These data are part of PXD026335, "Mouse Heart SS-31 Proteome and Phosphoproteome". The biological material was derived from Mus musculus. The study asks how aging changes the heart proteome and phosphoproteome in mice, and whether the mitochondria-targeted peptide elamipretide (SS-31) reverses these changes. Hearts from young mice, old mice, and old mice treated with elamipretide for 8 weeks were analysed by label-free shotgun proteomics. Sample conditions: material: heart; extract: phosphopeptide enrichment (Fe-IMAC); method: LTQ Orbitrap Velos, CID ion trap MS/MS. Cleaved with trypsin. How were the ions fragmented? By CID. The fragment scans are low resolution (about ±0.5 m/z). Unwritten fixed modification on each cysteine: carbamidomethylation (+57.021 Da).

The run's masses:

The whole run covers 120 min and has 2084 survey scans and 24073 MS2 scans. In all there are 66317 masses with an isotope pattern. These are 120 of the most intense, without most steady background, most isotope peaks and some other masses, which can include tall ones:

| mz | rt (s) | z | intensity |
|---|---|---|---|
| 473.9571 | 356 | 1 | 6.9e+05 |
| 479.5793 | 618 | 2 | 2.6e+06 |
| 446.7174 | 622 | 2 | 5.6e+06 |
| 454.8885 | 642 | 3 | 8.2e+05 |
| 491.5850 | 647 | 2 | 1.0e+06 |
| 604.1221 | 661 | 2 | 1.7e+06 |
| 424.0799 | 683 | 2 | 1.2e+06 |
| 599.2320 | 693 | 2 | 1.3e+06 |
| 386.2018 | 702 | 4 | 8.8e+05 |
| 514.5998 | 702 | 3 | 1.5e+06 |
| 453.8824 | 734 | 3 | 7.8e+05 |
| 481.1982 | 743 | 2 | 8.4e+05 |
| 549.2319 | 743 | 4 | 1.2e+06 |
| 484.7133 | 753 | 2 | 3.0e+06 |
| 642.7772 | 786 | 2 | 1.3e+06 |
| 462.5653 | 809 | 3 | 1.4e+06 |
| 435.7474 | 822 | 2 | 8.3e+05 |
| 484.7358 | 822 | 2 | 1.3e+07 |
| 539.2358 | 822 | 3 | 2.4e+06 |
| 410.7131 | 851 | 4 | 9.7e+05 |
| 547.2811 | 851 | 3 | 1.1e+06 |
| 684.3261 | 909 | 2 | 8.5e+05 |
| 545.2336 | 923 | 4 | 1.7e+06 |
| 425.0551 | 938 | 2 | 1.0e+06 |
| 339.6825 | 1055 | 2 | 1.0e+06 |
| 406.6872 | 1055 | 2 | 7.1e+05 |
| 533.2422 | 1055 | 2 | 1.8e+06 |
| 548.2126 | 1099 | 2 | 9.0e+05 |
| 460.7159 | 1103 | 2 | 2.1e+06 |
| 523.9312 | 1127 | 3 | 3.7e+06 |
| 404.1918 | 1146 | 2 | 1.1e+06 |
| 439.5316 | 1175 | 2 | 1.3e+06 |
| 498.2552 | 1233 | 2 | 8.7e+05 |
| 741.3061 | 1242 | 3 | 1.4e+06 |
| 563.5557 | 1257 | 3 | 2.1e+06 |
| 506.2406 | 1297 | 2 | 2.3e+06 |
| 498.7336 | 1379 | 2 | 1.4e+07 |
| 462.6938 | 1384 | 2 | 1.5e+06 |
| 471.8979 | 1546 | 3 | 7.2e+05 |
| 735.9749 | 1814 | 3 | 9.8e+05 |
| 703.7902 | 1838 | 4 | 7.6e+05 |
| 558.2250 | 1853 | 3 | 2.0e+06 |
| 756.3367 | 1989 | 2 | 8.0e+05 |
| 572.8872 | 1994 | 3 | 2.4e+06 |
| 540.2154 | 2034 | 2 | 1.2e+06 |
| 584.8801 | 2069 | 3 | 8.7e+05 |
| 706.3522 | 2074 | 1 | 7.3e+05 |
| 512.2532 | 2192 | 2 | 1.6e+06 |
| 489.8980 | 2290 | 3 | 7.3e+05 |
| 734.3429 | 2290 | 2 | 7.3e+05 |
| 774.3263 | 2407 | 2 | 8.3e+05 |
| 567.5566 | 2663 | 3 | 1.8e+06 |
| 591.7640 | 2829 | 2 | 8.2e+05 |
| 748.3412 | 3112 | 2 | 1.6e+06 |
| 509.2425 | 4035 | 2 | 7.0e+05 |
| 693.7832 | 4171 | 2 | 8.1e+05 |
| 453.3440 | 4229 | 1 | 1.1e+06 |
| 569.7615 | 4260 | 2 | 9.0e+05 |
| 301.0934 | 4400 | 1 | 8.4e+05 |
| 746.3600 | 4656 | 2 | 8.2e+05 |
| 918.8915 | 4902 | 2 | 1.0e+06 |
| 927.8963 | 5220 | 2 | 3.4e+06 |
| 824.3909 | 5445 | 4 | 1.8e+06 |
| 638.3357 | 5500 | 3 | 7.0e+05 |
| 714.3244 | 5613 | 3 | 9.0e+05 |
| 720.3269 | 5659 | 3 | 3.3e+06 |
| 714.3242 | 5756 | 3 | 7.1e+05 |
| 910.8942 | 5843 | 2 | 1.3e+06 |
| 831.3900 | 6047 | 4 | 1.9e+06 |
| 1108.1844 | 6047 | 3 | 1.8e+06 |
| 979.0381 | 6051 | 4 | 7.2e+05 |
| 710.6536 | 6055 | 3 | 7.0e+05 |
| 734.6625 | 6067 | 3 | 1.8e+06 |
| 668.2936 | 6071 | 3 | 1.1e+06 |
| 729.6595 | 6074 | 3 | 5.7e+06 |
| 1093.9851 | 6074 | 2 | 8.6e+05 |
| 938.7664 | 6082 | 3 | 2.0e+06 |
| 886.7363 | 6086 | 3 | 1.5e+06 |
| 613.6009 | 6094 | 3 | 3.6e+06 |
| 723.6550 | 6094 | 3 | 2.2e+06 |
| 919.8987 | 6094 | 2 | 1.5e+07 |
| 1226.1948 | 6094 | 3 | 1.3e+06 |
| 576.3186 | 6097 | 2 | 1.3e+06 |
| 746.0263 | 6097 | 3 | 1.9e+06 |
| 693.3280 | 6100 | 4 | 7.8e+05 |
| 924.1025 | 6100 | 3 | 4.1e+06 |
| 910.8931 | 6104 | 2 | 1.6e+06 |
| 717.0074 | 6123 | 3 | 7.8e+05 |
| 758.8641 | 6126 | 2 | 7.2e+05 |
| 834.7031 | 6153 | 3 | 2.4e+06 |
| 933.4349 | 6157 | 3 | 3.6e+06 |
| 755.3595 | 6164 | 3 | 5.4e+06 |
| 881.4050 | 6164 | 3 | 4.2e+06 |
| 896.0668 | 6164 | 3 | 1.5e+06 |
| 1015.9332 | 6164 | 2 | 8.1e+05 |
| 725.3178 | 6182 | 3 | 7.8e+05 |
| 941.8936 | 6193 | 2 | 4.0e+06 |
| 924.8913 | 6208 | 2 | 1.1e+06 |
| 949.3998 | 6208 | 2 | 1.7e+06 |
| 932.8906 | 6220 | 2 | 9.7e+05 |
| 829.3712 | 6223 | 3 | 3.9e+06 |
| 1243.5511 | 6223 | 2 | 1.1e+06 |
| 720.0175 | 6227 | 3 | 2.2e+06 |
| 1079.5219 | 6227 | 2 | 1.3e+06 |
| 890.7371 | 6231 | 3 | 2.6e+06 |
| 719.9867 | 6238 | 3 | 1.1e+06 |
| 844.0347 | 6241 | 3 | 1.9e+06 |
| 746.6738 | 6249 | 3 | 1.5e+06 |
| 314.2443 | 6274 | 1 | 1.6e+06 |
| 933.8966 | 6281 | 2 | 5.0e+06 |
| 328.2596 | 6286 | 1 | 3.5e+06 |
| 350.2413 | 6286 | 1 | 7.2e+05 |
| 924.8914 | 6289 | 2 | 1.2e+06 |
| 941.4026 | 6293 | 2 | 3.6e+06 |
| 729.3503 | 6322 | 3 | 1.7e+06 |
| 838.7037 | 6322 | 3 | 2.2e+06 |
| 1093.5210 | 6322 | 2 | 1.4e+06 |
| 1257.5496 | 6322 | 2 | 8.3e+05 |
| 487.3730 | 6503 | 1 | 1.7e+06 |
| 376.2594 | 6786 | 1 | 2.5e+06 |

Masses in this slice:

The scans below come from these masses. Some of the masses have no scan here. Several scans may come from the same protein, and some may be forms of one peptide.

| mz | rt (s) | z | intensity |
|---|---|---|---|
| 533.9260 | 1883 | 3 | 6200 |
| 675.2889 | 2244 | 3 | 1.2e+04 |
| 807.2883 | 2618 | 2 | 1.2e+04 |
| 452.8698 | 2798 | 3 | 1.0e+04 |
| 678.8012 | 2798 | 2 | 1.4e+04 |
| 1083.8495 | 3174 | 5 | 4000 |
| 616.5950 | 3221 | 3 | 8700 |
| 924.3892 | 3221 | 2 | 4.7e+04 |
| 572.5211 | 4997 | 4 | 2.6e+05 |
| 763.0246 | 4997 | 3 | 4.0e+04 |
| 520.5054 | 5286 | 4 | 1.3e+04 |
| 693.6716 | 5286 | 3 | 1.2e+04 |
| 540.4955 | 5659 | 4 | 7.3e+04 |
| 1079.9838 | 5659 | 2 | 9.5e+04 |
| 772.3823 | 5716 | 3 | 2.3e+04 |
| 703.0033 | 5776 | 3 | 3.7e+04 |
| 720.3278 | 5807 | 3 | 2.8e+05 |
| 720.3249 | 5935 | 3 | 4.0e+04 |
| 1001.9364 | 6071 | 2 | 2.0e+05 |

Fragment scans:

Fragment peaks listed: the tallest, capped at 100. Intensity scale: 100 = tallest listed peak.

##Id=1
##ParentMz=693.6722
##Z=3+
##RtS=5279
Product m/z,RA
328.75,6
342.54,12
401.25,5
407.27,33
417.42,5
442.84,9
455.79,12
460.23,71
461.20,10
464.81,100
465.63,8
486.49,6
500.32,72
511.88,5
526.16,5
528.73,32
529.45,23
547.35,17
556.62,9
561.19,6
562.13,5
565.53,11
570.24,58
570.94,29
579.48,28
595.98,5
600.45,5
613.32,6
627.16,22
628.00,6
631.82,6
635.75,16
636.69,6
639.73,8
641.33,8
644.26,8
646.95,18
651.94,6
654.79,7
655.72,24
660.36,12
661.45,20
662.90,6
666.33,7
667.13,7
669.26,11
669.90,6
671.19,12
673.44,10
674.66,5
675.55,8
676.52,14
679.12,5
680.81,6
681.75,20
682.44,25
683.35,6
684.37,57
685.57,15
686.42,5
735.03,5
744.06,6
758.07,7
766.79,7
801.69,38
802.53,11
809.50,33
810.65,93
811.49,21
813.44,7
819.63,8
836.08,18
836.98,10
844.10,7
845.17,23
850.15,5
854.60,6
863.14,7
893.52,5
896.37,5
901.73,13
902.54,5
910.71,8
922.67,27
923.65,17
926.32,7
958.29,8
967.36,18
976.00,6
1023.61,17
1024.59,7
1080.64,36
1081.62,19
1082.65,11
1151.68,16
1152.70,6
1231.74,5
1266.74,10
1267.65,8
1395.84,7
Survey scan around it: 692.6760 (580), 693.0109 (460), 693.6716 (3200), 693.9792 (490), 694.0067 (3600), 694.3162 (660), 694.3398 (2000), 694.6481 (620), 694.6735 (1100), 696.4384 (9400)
Matched peaks: 547.35 [y5] | 809.50 [y7 +DF] | 922.67 [y8 +L] | 1023.61 [y9 +T] | 1080.64 [y10 +G] | 1151.68 [y11 +A] | 1266.74 [y12 +D] | 1395.84 [y13 +E] | 460.23 [b4] | 684.37 [b6 +SH] | 813.44 [b7 +E] | 407.27 [b7²⁺] | 464.81 [b8²⁺ +D] | 500.32 [b9²⁺ +A] | 528.73 [b10²⁺ +G] | 579.48 [b11²⁺ +T] | 910.71 [b17²⁺] | 967.36 [b18²⁺ +L] | 676.52 [y6-H2O] | 666.33 [b6-H2O] | 810.65 [y15²⁺ or b15²⁺] | 461.20 [b4 M+1] | 685.57 [b6 M+1] | 923.65 [y8 M+1] | 1024.59 [y9 M+1] | 1081.62 [y10 M+1] | 1152.70 [y11 M+1] | 1267.65 [y12 M+1]
Best hit: RTSDSHEDAGTLDFSSLLK
Reliability: 99%
From: Myosin-binding protein C, cardiac-type (Mybpc3, Q3UIK0)

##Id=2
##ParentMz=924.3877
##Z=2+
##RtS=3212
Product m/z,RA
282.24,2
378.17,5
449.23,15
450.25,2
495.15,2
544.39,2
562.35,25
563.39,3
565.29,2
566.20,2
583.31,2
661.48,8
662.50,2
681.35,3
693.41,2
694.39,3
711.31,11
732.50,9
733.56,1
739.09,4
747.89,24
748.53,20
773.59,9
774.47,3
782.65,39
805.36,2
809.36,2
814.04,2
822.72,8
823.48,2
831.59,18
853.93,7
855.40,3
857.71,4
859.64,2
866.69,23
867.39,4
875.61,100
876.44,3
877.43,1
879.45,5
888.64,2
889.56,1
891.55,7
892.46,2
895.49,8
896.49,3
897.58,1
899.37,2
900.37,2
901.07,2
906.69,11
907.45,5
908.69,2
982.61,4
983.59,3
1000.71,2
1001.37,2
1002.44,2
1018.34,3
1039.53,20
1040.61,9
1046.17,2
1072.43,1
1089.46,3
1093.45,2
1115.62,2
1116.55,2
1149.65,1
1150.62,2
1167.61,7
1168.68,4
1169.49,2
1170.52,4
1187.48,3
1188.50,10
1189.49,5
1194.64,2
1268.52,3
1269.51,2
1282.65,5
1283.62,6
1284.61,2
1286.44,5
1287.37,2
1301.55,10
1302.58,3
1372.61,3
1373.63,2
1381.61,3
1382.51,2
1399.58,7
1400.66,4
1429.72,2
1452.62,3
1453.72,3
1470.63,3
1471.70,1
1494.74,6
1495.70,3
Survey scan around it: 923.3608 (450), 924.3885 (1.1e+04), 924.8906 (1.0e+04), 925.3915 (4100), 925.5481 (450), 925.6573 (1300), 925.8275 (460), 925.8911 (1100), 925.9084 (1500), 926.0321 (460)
Matched peaks: 378.17 [y4] | 449.23 [y5 +A] | 562.35 [y6 +I] | 661.48 [y7 +V] | 732.50 [y8 +A] | 895.49 [y9 +Y] | 982.61 [y10 +S] | 1039.53 [y11 +G] | 1167.61 [y12 +Q] | 1282.65 [y13 +D] | 1494.74 [y15 +PD] | 747.89 [y15²⁺] | 831.59 [y16²⁺ +S(+79.97)] | 681.35 [b6] | 1187.48 [b11] | 1286.44 [b12 +V] | 1399.58 [b13 +I] | 1470.63 [b14 +A] | 782.65 [y16-H3PO4²⁺] | 583.31 [b6-H3PO4] | 711.31 [b7-H3PO4] | 855.40 [b9-H3PO4] | 1018.34 [b10-H3PO4] | 1089.46 [b11-H3PO4] | 1188.50 [b12-H3PO4] | 1268.52 [b12-H2O] | 1301.55 [b13-H3PO4] | 1381.61 [b13-H2O] | 1372.61 [b14-H3PO4] | 1452.62 [b14-H2O] | 1429.72 [b15-H3PO4] | 875.61 [precursor-H3PO4²⁺] | 450.25 [y5 M+1] | 563.39 [y6 M+1] | 662.50 [y7 M+1] | 733.56 [y8 M+1] | 896.49 [y9 M+1] | 983.59 [y10 M+1] | 1040.61 [y11 M+1] | 1168.68 [y12 M+1] | 1189.49 [b12-H3PO4 M+1] | 1287.37 [b12 M+1] | 1302.58 [b13-H3PO4 M+1] | 1373.63 [b14-H3PO4 M+1] | 1400.66 [b13 M+1] | 1471.70 [b14 M+1] | 1495.70 [y15 M+1]
Best hit: DAS(+79.97)PDDQGSYAVIAGSSK
Reliability: 99%
From: Myosin-binding protein C, cardiac-type (Mybpc3, Q3UIK0)

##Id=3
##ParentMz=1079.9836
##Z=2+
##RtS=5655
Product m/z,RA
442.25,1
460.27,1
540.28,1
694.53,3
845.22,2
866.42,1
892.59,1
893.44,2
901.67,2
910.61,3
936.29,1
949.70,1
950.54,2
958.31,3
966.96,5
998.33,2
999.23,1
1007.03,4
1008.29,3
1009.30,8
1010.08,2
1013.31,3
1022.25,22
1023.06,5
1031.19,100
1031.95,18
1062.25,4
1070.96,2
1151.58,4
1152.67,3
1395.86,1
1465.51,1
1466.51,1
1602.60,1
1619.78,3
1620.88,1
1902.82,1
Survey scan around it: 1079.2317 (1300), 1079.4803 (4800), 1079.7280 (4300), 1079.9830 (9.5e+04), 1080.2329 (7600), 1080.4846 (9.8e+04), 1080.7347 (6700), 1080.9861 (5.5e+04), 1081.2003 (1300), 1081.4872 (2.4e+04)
Compared with scan 1, this peptide measures about 79.96 Da heavier. The peaks in common include scan 1's y11. Moved by the same mass, divided by the ion's charge: that scan's b7 to 893.44, b17²⁺ to 950.54, b18²⁺ to 1007.03.
Matched peaks: 460.27 [y4] | 694.53 [y6 +FS] | 1151.58 [y11] | 1619.78 [y15] | 893.44 [b7] | 1008.29 [b8 +D] | 950.54 [b17²⁺] | 1007.03 [b18²⁺ +L] | 442.25 [b4-H3PO4] | 910.61 [b8-H3PO4] | 1062.25 [b9-NH3] | 958.31 [b18-H3PO4²⁺] | 1031.19 [precursor-H3PO4²⁺] | 1070.96 [precursor-H2O²⁺] | 1152.67 [y11 M+1] | 1620.88 [y15 M+1]
Best hit: RTS(+79.97)DSHEDAGTLDFSSLLK
Reliability: 55%
Runners-up: RT(+79.97)SDSHEDAGTLDFSSLLK 40%
The peaks do not settle the modification site.
From: Myosin-binding protein C, cardiac-type (Mybpc3, Q3UIK0)

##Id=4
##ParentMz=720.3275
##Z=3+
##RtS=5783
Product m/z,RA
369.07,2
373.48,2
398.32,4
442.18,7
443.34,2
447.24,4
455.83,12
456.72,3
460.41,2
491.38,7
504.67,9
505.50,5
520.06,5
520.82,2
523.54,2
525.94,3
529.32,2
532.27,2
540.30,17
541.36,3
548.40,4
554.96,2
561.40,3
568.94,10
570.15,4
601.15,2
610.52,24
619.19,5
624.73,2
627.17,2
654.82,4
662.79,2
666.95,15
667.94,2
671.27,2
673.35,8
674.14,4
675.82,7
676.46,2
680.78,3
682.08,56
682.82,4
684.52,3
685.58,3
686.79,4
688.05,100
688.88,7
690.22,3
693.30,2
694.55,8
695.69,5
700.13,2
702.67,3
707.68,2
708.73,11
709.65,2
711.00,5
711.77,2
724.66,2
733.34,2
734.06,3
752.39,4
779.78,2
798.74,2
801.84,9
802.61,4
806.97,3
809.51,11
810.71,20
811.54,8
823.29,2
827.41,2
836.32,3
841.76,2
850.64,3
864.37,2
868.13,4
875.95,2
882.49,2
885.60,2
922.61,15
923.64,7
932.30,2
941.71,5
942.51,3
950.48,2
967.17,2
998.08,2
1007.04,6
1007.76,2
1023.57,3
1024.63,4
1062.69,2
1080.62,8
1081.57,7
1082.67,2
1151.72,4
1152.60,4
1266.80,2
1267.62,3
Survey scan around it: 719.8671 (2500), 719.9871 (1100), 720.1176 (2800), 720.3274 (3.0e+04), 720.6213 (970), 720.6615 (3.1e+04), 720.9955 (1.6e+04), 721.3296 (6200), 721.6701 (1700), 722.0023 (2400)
Against scan 1, the neutral mass is about 79.97 Da heavier. Shared peaks include that scan's y7, y8, y9, y10, y11 and y12. Shifted by that mass, divided by the ion's charge: scan 1's b8²⁺ to 504.67, b10²⁺ to 568.94, b18²⁺ to 1007.04.
Matched peaks: 694.55 [y6] | 809.51 [y7 +D] | 922.61 [y8 +L] | 1023.57 [y9 +T] | 1080.62 [y10 +G] | 1151.72 [y11 +A] | 1266.80 [y12 +D] | 810.71 [y15²⁺ +SHE] | 868.13 [y16²⁺ +D] | 504.67 [b8²⁺] | 568.94 [b10²⁺ +AG] | 675.82 [b12²⁺ +TL] | 733.34 [b13²⁺ +D] | 806.97 [b14²⁺ +F] | 1007.04 [b18²⁺] | 442.18 [b4-H3PO4] | 529.32 [b5-H3PO4] | 398.32 [b7-H3PO4²⁺] | 455.83 [b8-H3PO4²⁺] | 491.38 [b9-H3PO4²⁺] | 610.52 [b11-H2O²⁺] | 666.95 [b12-H2O²⁺] | 684.52 [b13-H3PO4²⁺] | 540.30 [b4 or b9²⁺] | 688.05 [precursor-H3PO4³⁺] | 443.34 [b4-H3PO4 M+1] | 923.64 [y8 M+1] | 1081.57 [y10 M+1] | 1152.60 [y11 M+1]
Best hit: RTS(+79.97)DSHEDAGTLDFSSLLK
Reliability: 55%
Runners-up: RT(+79.97)SDSHEDAGTLDFSSLLK 40%
The peaks do not settle the modification site.
From: Myosin-binding protein C, cardiac-type (Mybpc3, Q3UIK0)

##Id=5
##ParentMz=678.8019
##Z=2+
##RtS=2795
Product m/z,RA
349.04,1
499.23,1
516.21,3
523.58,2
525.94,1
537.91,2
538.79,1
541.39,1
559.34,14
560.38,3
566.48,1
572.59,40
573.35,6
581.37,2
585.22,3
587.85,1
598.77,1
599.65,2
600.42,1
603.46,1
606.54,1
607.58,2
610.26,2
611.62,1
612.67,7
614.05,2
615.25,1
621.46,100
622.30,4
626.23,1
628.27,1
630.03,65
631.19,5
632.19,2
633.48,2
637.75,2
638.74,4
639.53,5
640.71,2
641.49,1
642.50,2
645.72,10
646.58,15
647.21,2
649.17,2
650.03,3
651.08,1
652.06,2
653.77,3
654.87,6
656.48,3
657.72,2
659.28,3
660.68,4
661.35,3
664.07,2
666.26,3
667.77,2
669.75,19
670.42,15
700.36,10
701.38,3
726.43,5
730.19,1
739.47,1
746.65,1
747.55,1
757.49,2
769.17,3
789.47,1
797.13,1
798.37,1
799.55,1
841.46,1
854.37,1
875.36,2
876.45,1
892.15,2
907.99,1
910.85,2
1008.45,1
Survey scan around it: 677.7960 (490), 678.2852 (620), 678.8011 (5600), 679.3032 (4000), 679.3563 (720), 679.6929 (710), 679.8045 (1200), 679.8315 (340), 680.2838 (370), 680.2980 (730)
Matched peaks: 559.34 [y5] | 726.43 [y6 +S(+79.97)] | 621.46 [y10²⁺] | 516.21 [b4] | 700.36 [b6-H3PO4] | 572.59 [y10-H3PO4²⁺ or y9²⁺] | 630.03 [precursor-H3PO4²⁺] | 669.75 [precursor-H2O²⁺] | 560.38 [y5 M+1] | 701.38 [b6-H3PO4 M+1]
Best hit: DPFRDS(+79.97)PLSSR
Reliability: 98%
From: Heat shock protein beta-8 (Hspb8, Q9JK92)

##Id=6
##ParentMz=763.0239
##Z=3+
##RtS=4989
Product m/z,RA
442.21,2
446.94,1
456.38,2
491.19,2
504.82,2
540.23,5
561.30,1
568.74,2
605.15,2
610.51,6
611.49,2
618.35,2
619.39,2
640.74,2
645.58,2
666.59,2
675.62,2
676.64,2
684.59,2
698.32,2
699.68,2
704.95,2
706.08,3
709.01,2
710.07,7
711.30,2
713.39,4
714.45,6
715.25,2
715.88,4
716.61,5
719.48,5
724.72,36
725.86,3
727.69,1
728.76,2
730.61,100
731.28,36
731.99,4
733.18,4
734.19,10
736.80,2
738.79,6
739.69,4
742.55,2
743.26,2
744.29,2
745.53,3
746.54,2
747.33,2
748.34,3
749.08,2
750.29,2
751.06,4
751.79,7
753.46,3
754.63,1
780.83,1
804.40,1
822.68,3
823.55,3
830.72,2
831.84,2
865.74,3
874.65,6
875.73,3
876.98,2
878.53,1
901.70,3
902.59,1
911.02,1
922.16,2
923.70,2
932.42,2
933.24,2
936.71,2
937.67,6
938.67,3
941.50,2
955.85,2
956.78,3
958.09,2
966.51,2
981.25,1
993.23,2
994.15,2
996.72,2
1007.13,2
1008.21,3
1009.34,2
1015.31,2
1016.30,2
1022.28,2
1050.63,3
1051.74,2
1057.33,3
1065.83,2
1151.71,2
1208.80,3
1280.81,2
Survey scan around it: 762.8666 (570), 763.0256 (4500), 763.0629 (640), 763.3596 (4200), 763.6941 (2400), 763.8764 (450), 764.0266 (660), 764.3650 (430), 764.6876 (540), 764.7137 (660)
Matched peaks: 937.67 [y8] | 1050.63 [y9 +L] | 1151.71 [y10 +T] | 1208.80 [y11 +G] | 684.59 [b13-H3PO4²⁺] | 901.70 [b17-H3PO4²⁺] | 724.72 [b13-H2O²⁺ or b13-NH3²⁺] | 730.61 [precursor-H3PO4³⁺] | 938.67 [y8 M+1] | 1051.74 [y9 M+1]
Best hit: RTSDS(+79.97)HEDAGTLDFSSLLKK
Reliability: 45%
Runners-up: RTS(+79.97)DSHEDAGTLDFSSLLKK 40%; RT(+79.97)SDSHEDAGTLDFSSLLKK 10%
The peaks do not settle the modification site.
From: Myosin-binding protein C, cardiac-type (Mybpc3, Q3UIK0)

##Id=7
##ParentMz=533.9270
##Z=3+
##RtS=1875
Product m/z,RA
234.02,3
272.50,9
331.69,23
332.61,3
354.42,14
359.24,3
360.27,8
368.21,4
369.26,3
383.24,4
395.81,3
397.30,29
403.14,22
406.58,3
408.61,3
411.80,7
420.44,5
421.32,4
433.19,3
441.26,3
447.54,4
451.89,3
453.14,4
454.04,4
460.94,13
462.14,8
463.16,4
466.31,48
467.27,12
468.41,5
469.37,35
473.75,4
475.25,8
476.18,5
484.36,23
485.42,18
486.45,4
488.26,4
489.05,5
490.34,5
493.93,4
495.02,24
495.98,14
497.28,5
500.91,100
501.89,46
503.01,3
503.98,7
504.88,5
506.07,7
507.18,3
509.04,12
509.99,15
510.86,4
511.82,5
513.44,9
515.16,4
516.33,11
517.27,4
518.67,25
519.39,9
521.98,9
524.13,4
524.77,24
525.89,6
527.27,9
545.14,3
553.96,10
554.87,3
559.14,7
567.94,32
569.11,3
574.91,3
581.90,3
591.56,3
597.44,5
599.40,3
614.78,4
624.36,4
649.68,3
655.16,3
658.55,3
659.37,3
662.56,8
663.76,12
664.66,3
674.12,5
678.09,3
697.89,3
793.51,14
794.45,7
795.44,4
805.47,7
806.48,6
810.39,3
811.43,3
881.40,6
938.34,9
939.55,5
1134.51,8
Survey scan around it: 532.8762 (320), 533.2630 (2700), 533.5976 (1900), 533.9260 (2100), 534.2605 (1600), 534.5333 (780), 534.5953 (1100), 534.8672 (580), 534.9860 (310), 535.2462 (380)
Matched peaks: 466.31 [y4] | 331.69 [y6²⁺ +PV] | 624.36 [b5] | 810.39 [b7 +GE] | 881.40 [b8 +A] | 938.34 [b9 +G] | 1134.51 [b11 +PV] | 567.94 [b11²⁺] | 469.37 [b10-H3PO4²⁺] | 509.99 [b4 or b10-NH3²⁺] | 518.67 [b11-H3PO4²⁺ or b10²⁺] | 500.91 [precursor-H3PO4³⁺] | 467.27 [y4 M+1]
Best hit: RS(+79.97)SVNGEAGPVPPPR
Reliability: 50%
Runners-up: RSS(+79.97)VNGEAGPVPPPR 50%
The peaks do not settle the modification site.
From: EH domain-binding protein 1-like protein 1 (Ehbp1l1, Q99MS7)

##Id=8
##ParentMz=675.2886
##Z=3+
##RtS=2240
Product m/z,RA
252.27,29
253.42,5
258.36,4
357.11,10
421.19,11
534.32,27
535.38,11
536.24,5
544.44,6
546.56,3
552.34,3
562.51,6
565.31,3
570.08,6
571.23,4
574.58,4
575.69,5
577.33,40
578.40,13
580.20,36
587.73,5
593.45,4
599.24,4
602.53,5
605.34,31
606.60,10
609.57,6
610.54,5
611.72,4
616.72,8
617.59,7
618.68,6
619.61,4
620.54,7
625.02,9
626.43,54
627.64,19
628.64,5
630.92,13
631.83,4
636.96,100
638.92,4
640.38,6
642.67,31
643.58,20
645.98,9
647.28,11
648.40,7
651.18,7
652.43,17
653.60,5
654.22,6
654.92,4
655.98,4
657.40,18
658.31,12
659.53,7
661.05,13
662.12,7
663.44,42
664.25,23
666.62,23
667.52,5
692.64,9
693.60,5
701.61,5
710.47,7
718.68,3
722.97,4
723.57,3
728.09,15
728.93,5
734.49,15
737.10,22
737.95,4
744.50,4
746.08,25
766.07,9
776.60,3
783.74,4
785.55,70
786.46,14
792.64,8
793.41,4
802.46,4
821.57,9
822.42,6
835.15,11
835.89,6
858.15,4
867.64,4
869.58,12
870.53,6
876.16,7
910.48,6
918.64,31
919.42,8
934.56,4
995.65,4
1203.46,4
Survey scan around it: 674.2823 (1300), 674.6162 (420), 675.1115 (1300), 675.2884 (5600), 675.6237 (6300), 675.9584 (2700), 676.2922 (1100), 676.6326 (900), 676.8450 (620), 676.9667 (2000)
Matched peaks: 421.19 [y3 +M(+15.99)VR] | 534.32 [y4 +I] | 605.34 [y5 +A] | 734.49 [y6 +E] | 821.57 [y7 +S] | 995.65 [y9 +SS] | 562.51 [y10²⁺ +K] | 728.09 [y13²⁺ +DTD] | 785.55 [y14²⁺ +D] | 835.15 [y15²⁺ +V] | 918.64 [y16²⁺ +S(+79.97)] | 570.08 [b5] | 1203.46 [b11] | 645.98 [b12²⁺ +S] | 710.47 [b13²⁺ +E] | 746.08 [b14²⁺ +A] | 802.46 [b15²⁺ +I] | 869.58 [y16-H3PO4²⁺] | 580.20 [y16-H3PO4³⁺] | 357.11 [b4-H3PO4] | 636.96 [b12-H2O²⁺] | 737.10 [b14-H2O²⁺] | 642.67 [precursor-H3PO4³⁺] | 535.38 [y4 M+1] | 822.42 [y7 M+1]
Best hit: STS(+79.97)VDDTDKSSSEAIM(+15.99)VR
Reliability: 80%
Runners-up: S(+79.97)TSVDDTDKSSSEAIM(+15.99)VR 10%; ST(+79.97)SVDDTDKSSSEAIM(+15.99)VR 5%
The peaks do not settle the modification site.
From: Cordon-bleu protein-like 1 (Cobll1, Q3UMF0)

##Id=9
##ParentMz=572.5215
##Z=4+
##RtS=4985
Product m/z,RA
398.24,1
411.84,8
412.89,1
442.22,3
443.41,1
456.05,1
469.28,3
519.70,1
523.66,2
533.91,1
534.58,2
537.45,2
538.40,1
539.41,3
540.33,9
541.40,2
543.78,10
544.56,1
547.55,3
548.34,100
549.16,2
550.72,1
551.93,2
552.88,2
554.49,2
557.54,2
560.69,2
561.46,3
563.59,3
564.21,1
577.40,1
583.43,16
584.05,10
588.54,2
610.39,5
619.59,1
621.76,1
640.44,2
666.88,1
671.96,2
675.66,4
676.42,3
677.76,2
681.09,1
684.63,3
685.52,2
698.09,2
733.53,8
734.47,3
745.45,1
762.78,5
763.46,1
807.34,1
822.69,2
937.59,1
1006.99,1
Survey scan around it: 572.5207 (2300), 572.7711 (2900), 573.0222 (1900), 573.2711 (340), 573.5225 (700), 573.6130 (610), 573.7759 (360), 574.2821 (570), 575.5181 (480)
Matched peaks: 411.84 [y7²⁺] | 469.28 [y8²⁺ +D] | 640.44 [y12²⁺] | 698.09 [y13²⁺ +D] | 540.33 [b9²⁺] | 733.53 [b13²⁺] | 442.22 [b4-H2O] | 684.63 [b13-H3PO4²⁺] | 548.34 [precursor-H3PO4⁴⁺] | 443.41 [b4-H2O M+1]
Best hit: RTSDS(+79.97)HEDAGTLDFSSLLKK
Reliability: 50%
Runners-up: RTS(+79.97)DSHEDAGTLDFSSLLKK 30%; RT(+79.97)SDSHEDAGTLDFSSLLKK 15%
The peaks do not settle the modification site.
From: Myosin-binding protein C, cardiac-type (Mybpc3, Q3UIK0)

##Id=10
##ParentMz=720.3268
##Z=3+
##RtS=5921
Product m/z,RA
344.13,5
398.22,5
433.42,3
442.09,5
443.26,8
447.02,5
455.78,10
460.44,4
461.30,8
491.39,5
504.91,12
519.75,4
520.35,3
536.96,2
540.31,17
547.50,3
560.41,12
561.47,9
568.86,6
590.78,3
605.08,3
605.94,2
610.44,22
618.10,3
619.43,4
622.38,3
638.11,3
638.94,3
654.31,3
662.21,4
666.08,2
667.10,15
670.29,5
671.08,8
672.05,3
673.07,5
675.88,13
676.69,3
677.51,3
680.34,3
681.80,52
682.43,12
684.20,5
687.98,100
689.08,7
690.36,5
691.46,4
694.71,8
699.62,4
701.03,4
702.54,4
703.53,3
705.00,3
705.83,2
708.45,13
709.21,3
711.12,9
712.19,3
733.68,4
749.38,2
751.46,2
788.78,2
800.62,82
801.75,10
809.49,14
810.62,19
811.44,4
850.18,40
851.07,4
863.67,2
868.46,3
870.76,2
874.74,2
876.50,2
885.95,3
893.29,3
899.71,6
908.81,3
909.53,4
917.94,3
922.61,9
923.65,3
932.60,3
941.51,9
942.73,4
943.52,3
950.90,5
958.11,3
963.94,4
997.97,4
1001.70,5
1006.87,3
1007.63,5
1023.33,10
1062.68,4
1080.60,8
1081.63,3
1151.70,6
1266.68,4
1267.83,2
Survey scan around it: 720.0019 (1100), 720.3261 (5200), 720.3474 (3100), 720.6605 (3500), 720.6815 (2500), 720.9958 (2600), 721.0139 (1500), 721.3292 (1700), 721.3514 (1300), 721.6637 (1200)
Relative to scan 1, the neutral mass is about 79.96 Da heavier. Shared peaks include that scan's y5, y7, y8, y10, y11 and y12. Shifted by that mass, divided by the ion's charge: scan 1's b7 to 893.29, b8²⁺ to 504.91.
Matched peaks: 460.44 [y4] | 547.50 [y5 +S] | 809.49 [y7 +DF] | 922.61 [y8 +L] | 1080.60 [y10 +GT] | 1151.70 [y11 +A] | 1266.68 [y12 +D] | 810.62 [y15²⁺ +SHE] | 893.29 [b7] | 504.91 [b8²⁺ +D] | 675.88 [b12²⁺] | 850.18 [b15²⁺ +DFS] | 455.78 [b8-H3PO4²⁺] | 491.39 [b9-H3PO4²⁺] | 519.75 [b10-H3PO4²⁺] | 667.10 [b12-H2O²⁺] | 941.51 [b17-H2O²⁺] | 958.11 [b18-H3PO4²⁺] | 540.31 [b4 or b9²⁺] | 610.44 [b11-H2O²⁺ or b5-NH3] | 687.98 [precursor-H3PO4³⁺] | 923.65 [y8 M+1] | 1081.63 [y10 M+1] | 1267.83 [y12 M+1]
Best hit: RTS(+79.97)DSHEDAGTLDFSSLLK
Reliability: 50%
Runners-up: RT(+79.97)SDSHEDAGTLDFSSLLK 45%
The peaks do not settle the modification site.
From: Myosin-binding protein C, cardiac-type (Mybpc3, Q3UIK0)

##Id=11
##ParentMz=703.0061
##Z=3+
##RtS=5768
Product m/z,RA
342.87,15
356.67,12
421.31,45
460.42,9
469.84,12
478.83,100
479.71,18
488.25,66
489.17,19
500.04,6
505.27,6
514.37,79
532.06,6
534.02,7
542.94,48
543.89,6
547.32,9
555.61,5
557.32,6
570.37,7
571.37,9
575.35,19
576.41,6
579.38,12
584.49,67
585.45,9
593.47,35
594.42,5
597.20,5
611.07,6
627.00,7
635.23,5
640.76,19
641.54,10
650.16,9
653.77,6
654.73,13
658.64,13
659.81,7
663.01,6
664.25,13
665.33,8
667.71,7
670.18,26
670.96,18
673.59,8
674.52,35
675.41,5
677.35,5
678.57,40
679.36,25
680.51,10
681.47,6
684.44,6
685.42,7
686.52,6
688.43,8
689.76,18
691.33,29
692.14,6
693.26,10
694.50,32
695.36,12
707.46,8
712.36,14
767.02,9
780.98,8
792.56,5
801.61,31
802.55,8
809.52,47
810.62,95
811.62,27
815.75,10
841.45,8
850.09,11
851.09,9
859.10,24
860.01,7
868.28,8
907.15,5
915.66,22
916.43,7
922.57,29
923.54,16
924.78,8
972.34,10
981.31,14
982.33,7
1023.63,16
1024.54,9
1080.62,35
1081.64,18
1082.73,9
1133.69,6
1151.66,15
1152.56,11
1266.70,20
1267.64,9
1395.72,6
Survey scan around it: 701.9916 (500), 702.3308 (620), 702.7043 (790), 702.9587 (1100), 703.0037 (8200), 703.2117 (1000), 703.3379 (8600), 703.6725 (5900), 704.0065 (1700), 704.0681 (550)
Against scan 1, the neutral mass is about 28.00 Da heavier. Shared peaks include scan 1's y7, y8, y9, y10, y11, y12 and y13. Shifted by that mass, divided by the ion's charge: scan 1's b4 to 488.25, b6 to 712.36, b7 to 841.45, b7²⁺ to 421.31, b8²⁺ to 478.83.
Matched peaks: 460.42 [y4] | 694.50 [y6 +FS] | 809.52 [y7 +D] | 922.57 [y8 +L] | 1023.63 [y9 +T] | 1080.62 [y10 +G] | 1151.66 [y11 +A] | 1266.70 [y12 +D] | 1395.72 [y13 +E] | 767.02 [y14²⁺ +H] | 810.62 [y15²⁺ +S] | 488.25 [b4] | 575.35 [b5 +S] | 712.36 [b6 +H] | 356.67 [b6²⁺] | 841.45 [b7 +E] | 421.31 [b7²⁺] | 478.83 [b8²⁺ +D] | 514.37 [b9²⁺ +A] | 542.94 [b10²⁺ +G] | 593.47 [b11²⁺ +T] | 650.16 [b12²⁺ +L] | 707.46 [b13²⁺ +D] | 780.98 [b14²⁺ +F] | 981.31 [b18²⁺] | 1133.69 [y11-H2O] | 801.61 [y15-H2O²⁺] | 557.32 [b5-H2O] | 584.49 [b11-H2O²⁺] | 915.66 [b17-H2O²⁺] | 547.32 [y5 or a5] | 859.10 [b16-H2O²⁺ or y16-H2O²⁺] | 868.28 [y16²⁺ or b16²⁺] | 489.17 [b4 M+1] | 923.54 [y8 M+1] | 1024.54 [y9 M+1] | 1081.64 [y10 M+1] | 1152.56 [y11 M+1] | 1267.64 [y12 M+1]
Best hit: (+27.99)-RTSDSHEDAGTLDFSSLLK
Reliability: 85%
From: Myosin-binding protein C, cardiac-type (Mybpc3, Q3UIK0)

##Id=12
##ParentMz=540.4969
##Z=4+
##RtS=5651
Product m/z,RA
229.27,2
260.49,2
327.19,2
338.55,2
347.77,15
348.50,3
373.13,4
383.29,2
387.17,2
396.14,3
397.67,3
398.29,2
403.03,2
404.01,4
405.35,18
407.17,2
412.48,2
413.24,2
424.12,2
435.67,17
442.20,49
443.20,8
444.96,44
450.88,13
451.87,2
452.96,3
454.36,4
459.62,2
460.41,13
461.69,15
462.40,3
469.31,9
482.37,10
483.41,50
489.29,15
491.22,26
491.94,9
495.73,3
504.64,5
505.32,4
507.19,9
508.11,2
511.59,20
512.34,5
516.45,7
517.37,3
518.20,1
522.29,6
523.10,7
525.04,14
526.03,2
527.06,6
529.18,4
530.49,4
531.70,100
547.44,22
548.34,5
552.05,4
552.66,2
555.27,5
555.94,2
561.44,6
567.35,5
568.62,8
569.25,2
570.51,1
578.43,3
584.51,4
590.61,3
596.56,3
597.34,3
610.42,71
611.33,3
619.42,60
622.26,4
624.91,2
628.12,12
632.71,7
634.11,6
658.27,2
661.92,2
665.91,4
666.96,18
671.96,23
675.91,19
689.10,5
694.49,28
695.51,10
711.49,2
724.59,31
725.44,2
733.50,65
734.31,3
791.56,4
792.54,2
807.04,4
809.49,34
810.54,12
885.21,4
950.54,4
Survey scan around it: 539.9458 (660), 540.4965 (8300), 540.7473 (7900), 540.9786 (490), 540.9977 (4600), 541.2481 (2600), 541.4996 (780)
Relative to scan 1, the neutral mass is about 79.96 Da heavier. The peaks in common include that scan's y5 and y7. Shifted by that mass, divided by the ion's charge: scan 1's b11²⁺ to 619.42, b17²⁺ to 950.54.
Matched peaks: 460.41 [y4] | 547.44 [y5 +S] | 694.49 [y6 +F] | 347.77 [y6²⁺] | 809.49 [y7 +D] | 405.35 [y7²⁺] | 619.42 [b11²⁺] | 675.91 [b12²⁺ +L] | 733.50 [b13²⁺ +D] | 807.04 [b14²⁺ +F] | 950.54 [b17²⁺ +SSL] | 671.96 [b18³⁺ +L] | 442.20 [b4-H3PO4] | 522.29 [b4-H2O] | 491.22 [b9-H3PO4²⁺] | 666.96 [b12-H2O²⁺] | 724.59 [b13-H2O²⁺] | 443.20 [b4-H3PO4 M+1] | 548.34 [y5 M+1] | 695.51 [y6 M+1]
Best hit: RTS(+79.97)DSHEDAGTLDFSSLLK
Reliability: 55%
Runners-up: RT(+79.97)SDSHEDAGTLDFSSLLK 30%; RTSDS(+79.97)HEDAGTLDFSSLLK 15%
The peaks do not settle the modification site.
From: Myosin-binding protein C, cardiac-type (Mybpc3, Q3UIK0)

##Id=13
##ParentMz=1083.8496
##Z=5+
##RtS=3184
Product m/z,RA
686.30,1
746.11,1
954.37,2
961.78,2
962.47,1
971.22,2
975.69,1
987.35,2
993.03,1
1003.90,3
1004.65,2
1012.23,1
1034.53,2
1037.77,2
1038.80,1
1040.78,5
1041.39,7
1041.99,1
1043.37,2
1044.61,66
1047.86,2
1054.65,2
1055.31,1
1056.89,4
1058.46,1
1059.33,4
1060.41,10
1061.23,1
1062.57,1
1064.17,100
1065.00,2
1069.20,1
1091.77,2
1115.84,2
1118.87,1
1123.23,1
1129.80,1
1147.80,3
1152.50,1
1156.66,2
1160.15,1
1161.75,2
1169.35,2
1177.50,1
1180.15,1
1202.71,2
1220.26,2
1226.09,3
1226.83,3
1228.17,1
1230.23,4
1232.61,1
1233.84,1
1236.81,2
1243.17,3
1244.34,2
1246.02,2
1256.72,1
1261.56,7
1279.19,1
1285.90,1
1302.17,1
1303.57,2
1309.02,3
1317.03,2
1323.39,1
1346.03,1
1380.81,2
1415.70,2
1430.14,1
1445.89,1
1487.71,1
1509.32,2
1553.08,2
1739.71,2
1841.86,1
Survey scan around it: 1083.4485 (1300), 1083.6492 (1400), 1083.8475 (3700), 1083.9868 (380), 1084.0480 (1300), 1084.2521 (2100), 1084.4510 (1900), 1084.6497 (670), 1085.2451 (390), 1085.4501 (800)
Matched peaks: -
Best hit: unassigned

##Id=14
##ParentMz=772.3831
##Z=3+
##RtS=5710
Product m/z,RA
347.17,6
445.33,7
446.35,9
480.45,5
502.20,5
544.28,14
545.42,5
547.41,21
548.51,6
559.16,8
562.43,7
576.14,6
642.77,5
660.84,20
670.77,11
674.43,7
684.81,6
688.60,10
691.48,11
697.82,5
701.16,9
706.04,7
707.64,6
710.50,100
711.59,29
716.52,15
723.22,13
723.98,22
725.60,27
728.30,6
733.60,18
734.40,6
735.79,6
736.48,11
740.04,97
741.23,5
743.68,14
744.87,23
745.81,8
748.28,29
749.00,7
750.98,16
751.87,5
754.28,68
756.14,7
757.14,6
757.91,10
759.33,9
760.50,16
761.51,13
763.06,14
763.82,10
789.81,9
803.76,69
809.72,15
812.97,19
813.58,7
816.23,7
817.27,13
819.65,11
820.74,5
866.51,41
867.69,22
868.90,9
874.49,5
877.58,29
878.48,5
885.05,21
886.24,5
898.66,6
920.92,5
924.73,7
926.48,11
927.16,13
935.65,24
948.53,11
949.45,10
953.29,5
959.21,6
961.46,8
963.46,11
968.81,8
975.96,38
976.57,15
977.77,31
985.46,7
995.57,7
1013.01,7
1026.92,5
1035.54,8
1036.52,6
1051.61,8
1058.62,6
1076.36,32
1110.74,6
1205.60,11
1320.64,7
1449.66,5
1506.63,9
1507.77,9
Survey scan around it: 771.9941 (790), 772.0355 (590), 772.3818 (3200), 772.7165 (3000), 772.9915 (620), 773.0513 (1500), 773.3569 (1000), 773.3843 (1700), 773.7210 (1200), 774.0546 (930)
Matched peaks: 347.17 [y3 +TVK] | 446.35 [y4 +V] | 547.41 [y5 +T] | 710.50 [y6 +Y] | 809.72 [y7 +V] | 866.51 [y8 +G] | 995.57 [y9 +E] | 1110.74 [y10 +D] | 749.00 [y13²⁺ +EKE] | 812.97 [y15²⁺ +GA] | 877.58 [y16²⁺ +E] | 927.16 [y17²⁺ +V] | 977.77 [y18²⁺ +T] | 701.16 [y19³⁺ +F] | 562.43 [b5] | 691.48 [b6 +E] | 748.28 [b7 +G] | 948.53 [b9 +AE] | 1205.60 [b11 +KE] | 1320.64 [b12 +D] | 660.84 [b12²⁺] | 1449.66 [b13 +E] | 725.60 [b13²⁺] | 1506.63 [b14 +G] | 754.28 [b14²⁺] | 803.76 [b15²⁺ +V] | 885.05 [b16²⁺ +Y] | 935.65 [b17²⁺ +T] | 1035.54 [b19²⁺ +VT] | 740.04 [y13-H2O²⁺] | 445.33 [b4-H2O] | 544.28 [b5-H2O] | 1058.62 [b10-H2O] | 716.52 [b13-H2O²⁺] | 744.87 [b14-H2O²⁺] | 975.96 [b18-H2O²⁺] | 1076.36 [b10 or b20-H2O²⁺] | 545.42 [b5-H2O M+1] | 548.51 [y5 M+1] | 711.59 [y6 M+1] | 867.69 [y8 M+1] | 1507.77 [b14 M+1]
Best hit: (+27.99)-SVFTVEGAEKEDEGVYTVTVK
Reliability: 80%
From: Myosin-binding protein C, cardiac-type (Mybpc3, Q3UIK0), if the peptide is right

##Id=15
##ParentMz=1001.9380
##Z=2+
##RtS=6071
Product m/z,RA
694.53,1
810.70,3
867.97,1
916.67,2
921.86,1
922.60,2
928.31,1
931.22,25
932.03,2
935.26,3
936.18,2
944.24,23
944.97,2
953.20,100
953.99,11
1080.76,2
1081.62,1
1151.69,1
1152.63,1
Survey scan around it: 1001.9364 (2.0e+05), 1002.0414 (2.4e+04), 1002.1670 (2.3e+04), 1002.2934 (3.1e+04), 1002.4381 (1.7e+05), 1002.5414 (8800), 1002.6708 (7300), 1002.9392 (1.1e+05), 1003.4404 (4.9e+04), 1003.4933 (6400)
Relative to scan 11, this peptide measures about 104.14 Da lighter. Recurring here: that scan's y6, y8 and y15²⁺.
Matched peaks: 694.53 [y6] | 922.60 [y8 +LD] | 810.70 [y15²⁺] | 953.20 [precursor-H3PO4²⁺]
Best hit: TS(+79.97)DSHEDAGTLDFSSLLK
Reliability: 60%
Runners-up: T(+79.97)SDSHEDAGTLDFSSLLK 20%; TSDS(+79.97)HEDAGTLDFSSLLK 5%
The peaks do not settle the modification site.
From: Myosin-binding protein C, cardiac-type (Mybpc3, Q3UIK0)

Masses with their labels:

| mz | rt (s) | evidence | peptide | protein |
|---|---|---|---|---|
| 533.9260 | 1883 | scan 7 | RS(+79.97)SVNGEAGPVPPPR (site uncertain) | Ehbp1l1 |
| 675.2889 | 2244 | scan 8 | STS(+79.97)VDDTDKSSSEAIM(+15.99)VR (site uncertain) | Cobll1 |
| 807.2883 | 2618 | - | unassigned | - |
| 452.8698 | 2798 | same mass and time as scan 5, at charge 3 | DPFRDS(+79.97)PLSSR | Hspb8 |
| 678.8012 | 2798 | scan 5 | DPFRDS(+79.97)PLSSR | Hspb8 |
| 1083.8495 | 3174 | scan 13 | unassigned | - |
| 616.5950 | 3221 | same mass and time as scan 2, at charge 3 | DAS(+79.97)PDDQGSYAVIAGSSK | Mybpc3 |
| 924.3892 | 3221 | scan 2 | DAS(+79.97)PDDQGSYAVIAGSSK | Mybpc3 |
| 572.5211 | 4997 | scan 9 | RTSDS(+79.97)HEDAGTLDFSSLLKK (site uncertain) | Mybpc3 |
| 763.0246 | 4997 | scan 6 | RTSDS(+79.97)HEDAGTLDFSSLLKK (site uncertain) | Mybpc3 |
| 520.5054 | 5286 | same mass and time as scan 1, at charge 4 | RTSDSHEDAGTLDFSSLLK | Mybpc3 |
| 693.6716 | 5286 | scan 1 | RTSDSHEDAGTLDFSSLLK | Mybpc3 |
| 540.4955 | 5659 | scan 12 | RTS(+79.97)DSHEDAGTLDFSSLLK (site uncertain) | Mybpc3 |
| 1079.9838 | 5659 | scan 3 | RTS(+79.97)DSHEDAGTLDFSSLLK (site uncertain) | Mybpc3 |
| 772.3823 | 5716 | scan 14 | (+27.99)-SVFTVEGAEKEDEGVYTVTVK (uncertain) | Mybpc3, if the peptide is right |
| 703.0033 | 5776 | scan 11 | (+27.99)-RTSDSHEDAGTLDFSSLLK | Mybpc3 |
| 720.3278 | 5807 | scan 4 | RTS(+79.97)DSHEDAGTLDFSSLLK (site uncertain) | Mybpc3 |
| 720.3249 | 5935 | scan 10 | RTS(+79.97)DSHEDAGTLDFSSLLK (site uncertain) | Mybpc3 |
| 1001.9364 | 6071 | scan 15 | TS(+79.97)DSHEDAGTLDFSSLLK (site uncertain) | Mybpc3 |

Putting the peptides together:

- Scans 1, 2, 3, 4, 6, 9, 10, 11, 12 and 15: 4 peptides of Myosin-binding protein C, cardiac-type (Mybpc3, Q3UIK0). These scans cover residues 78-95 and 288-307 of its 1278 residues. Scan 14 may belong here too.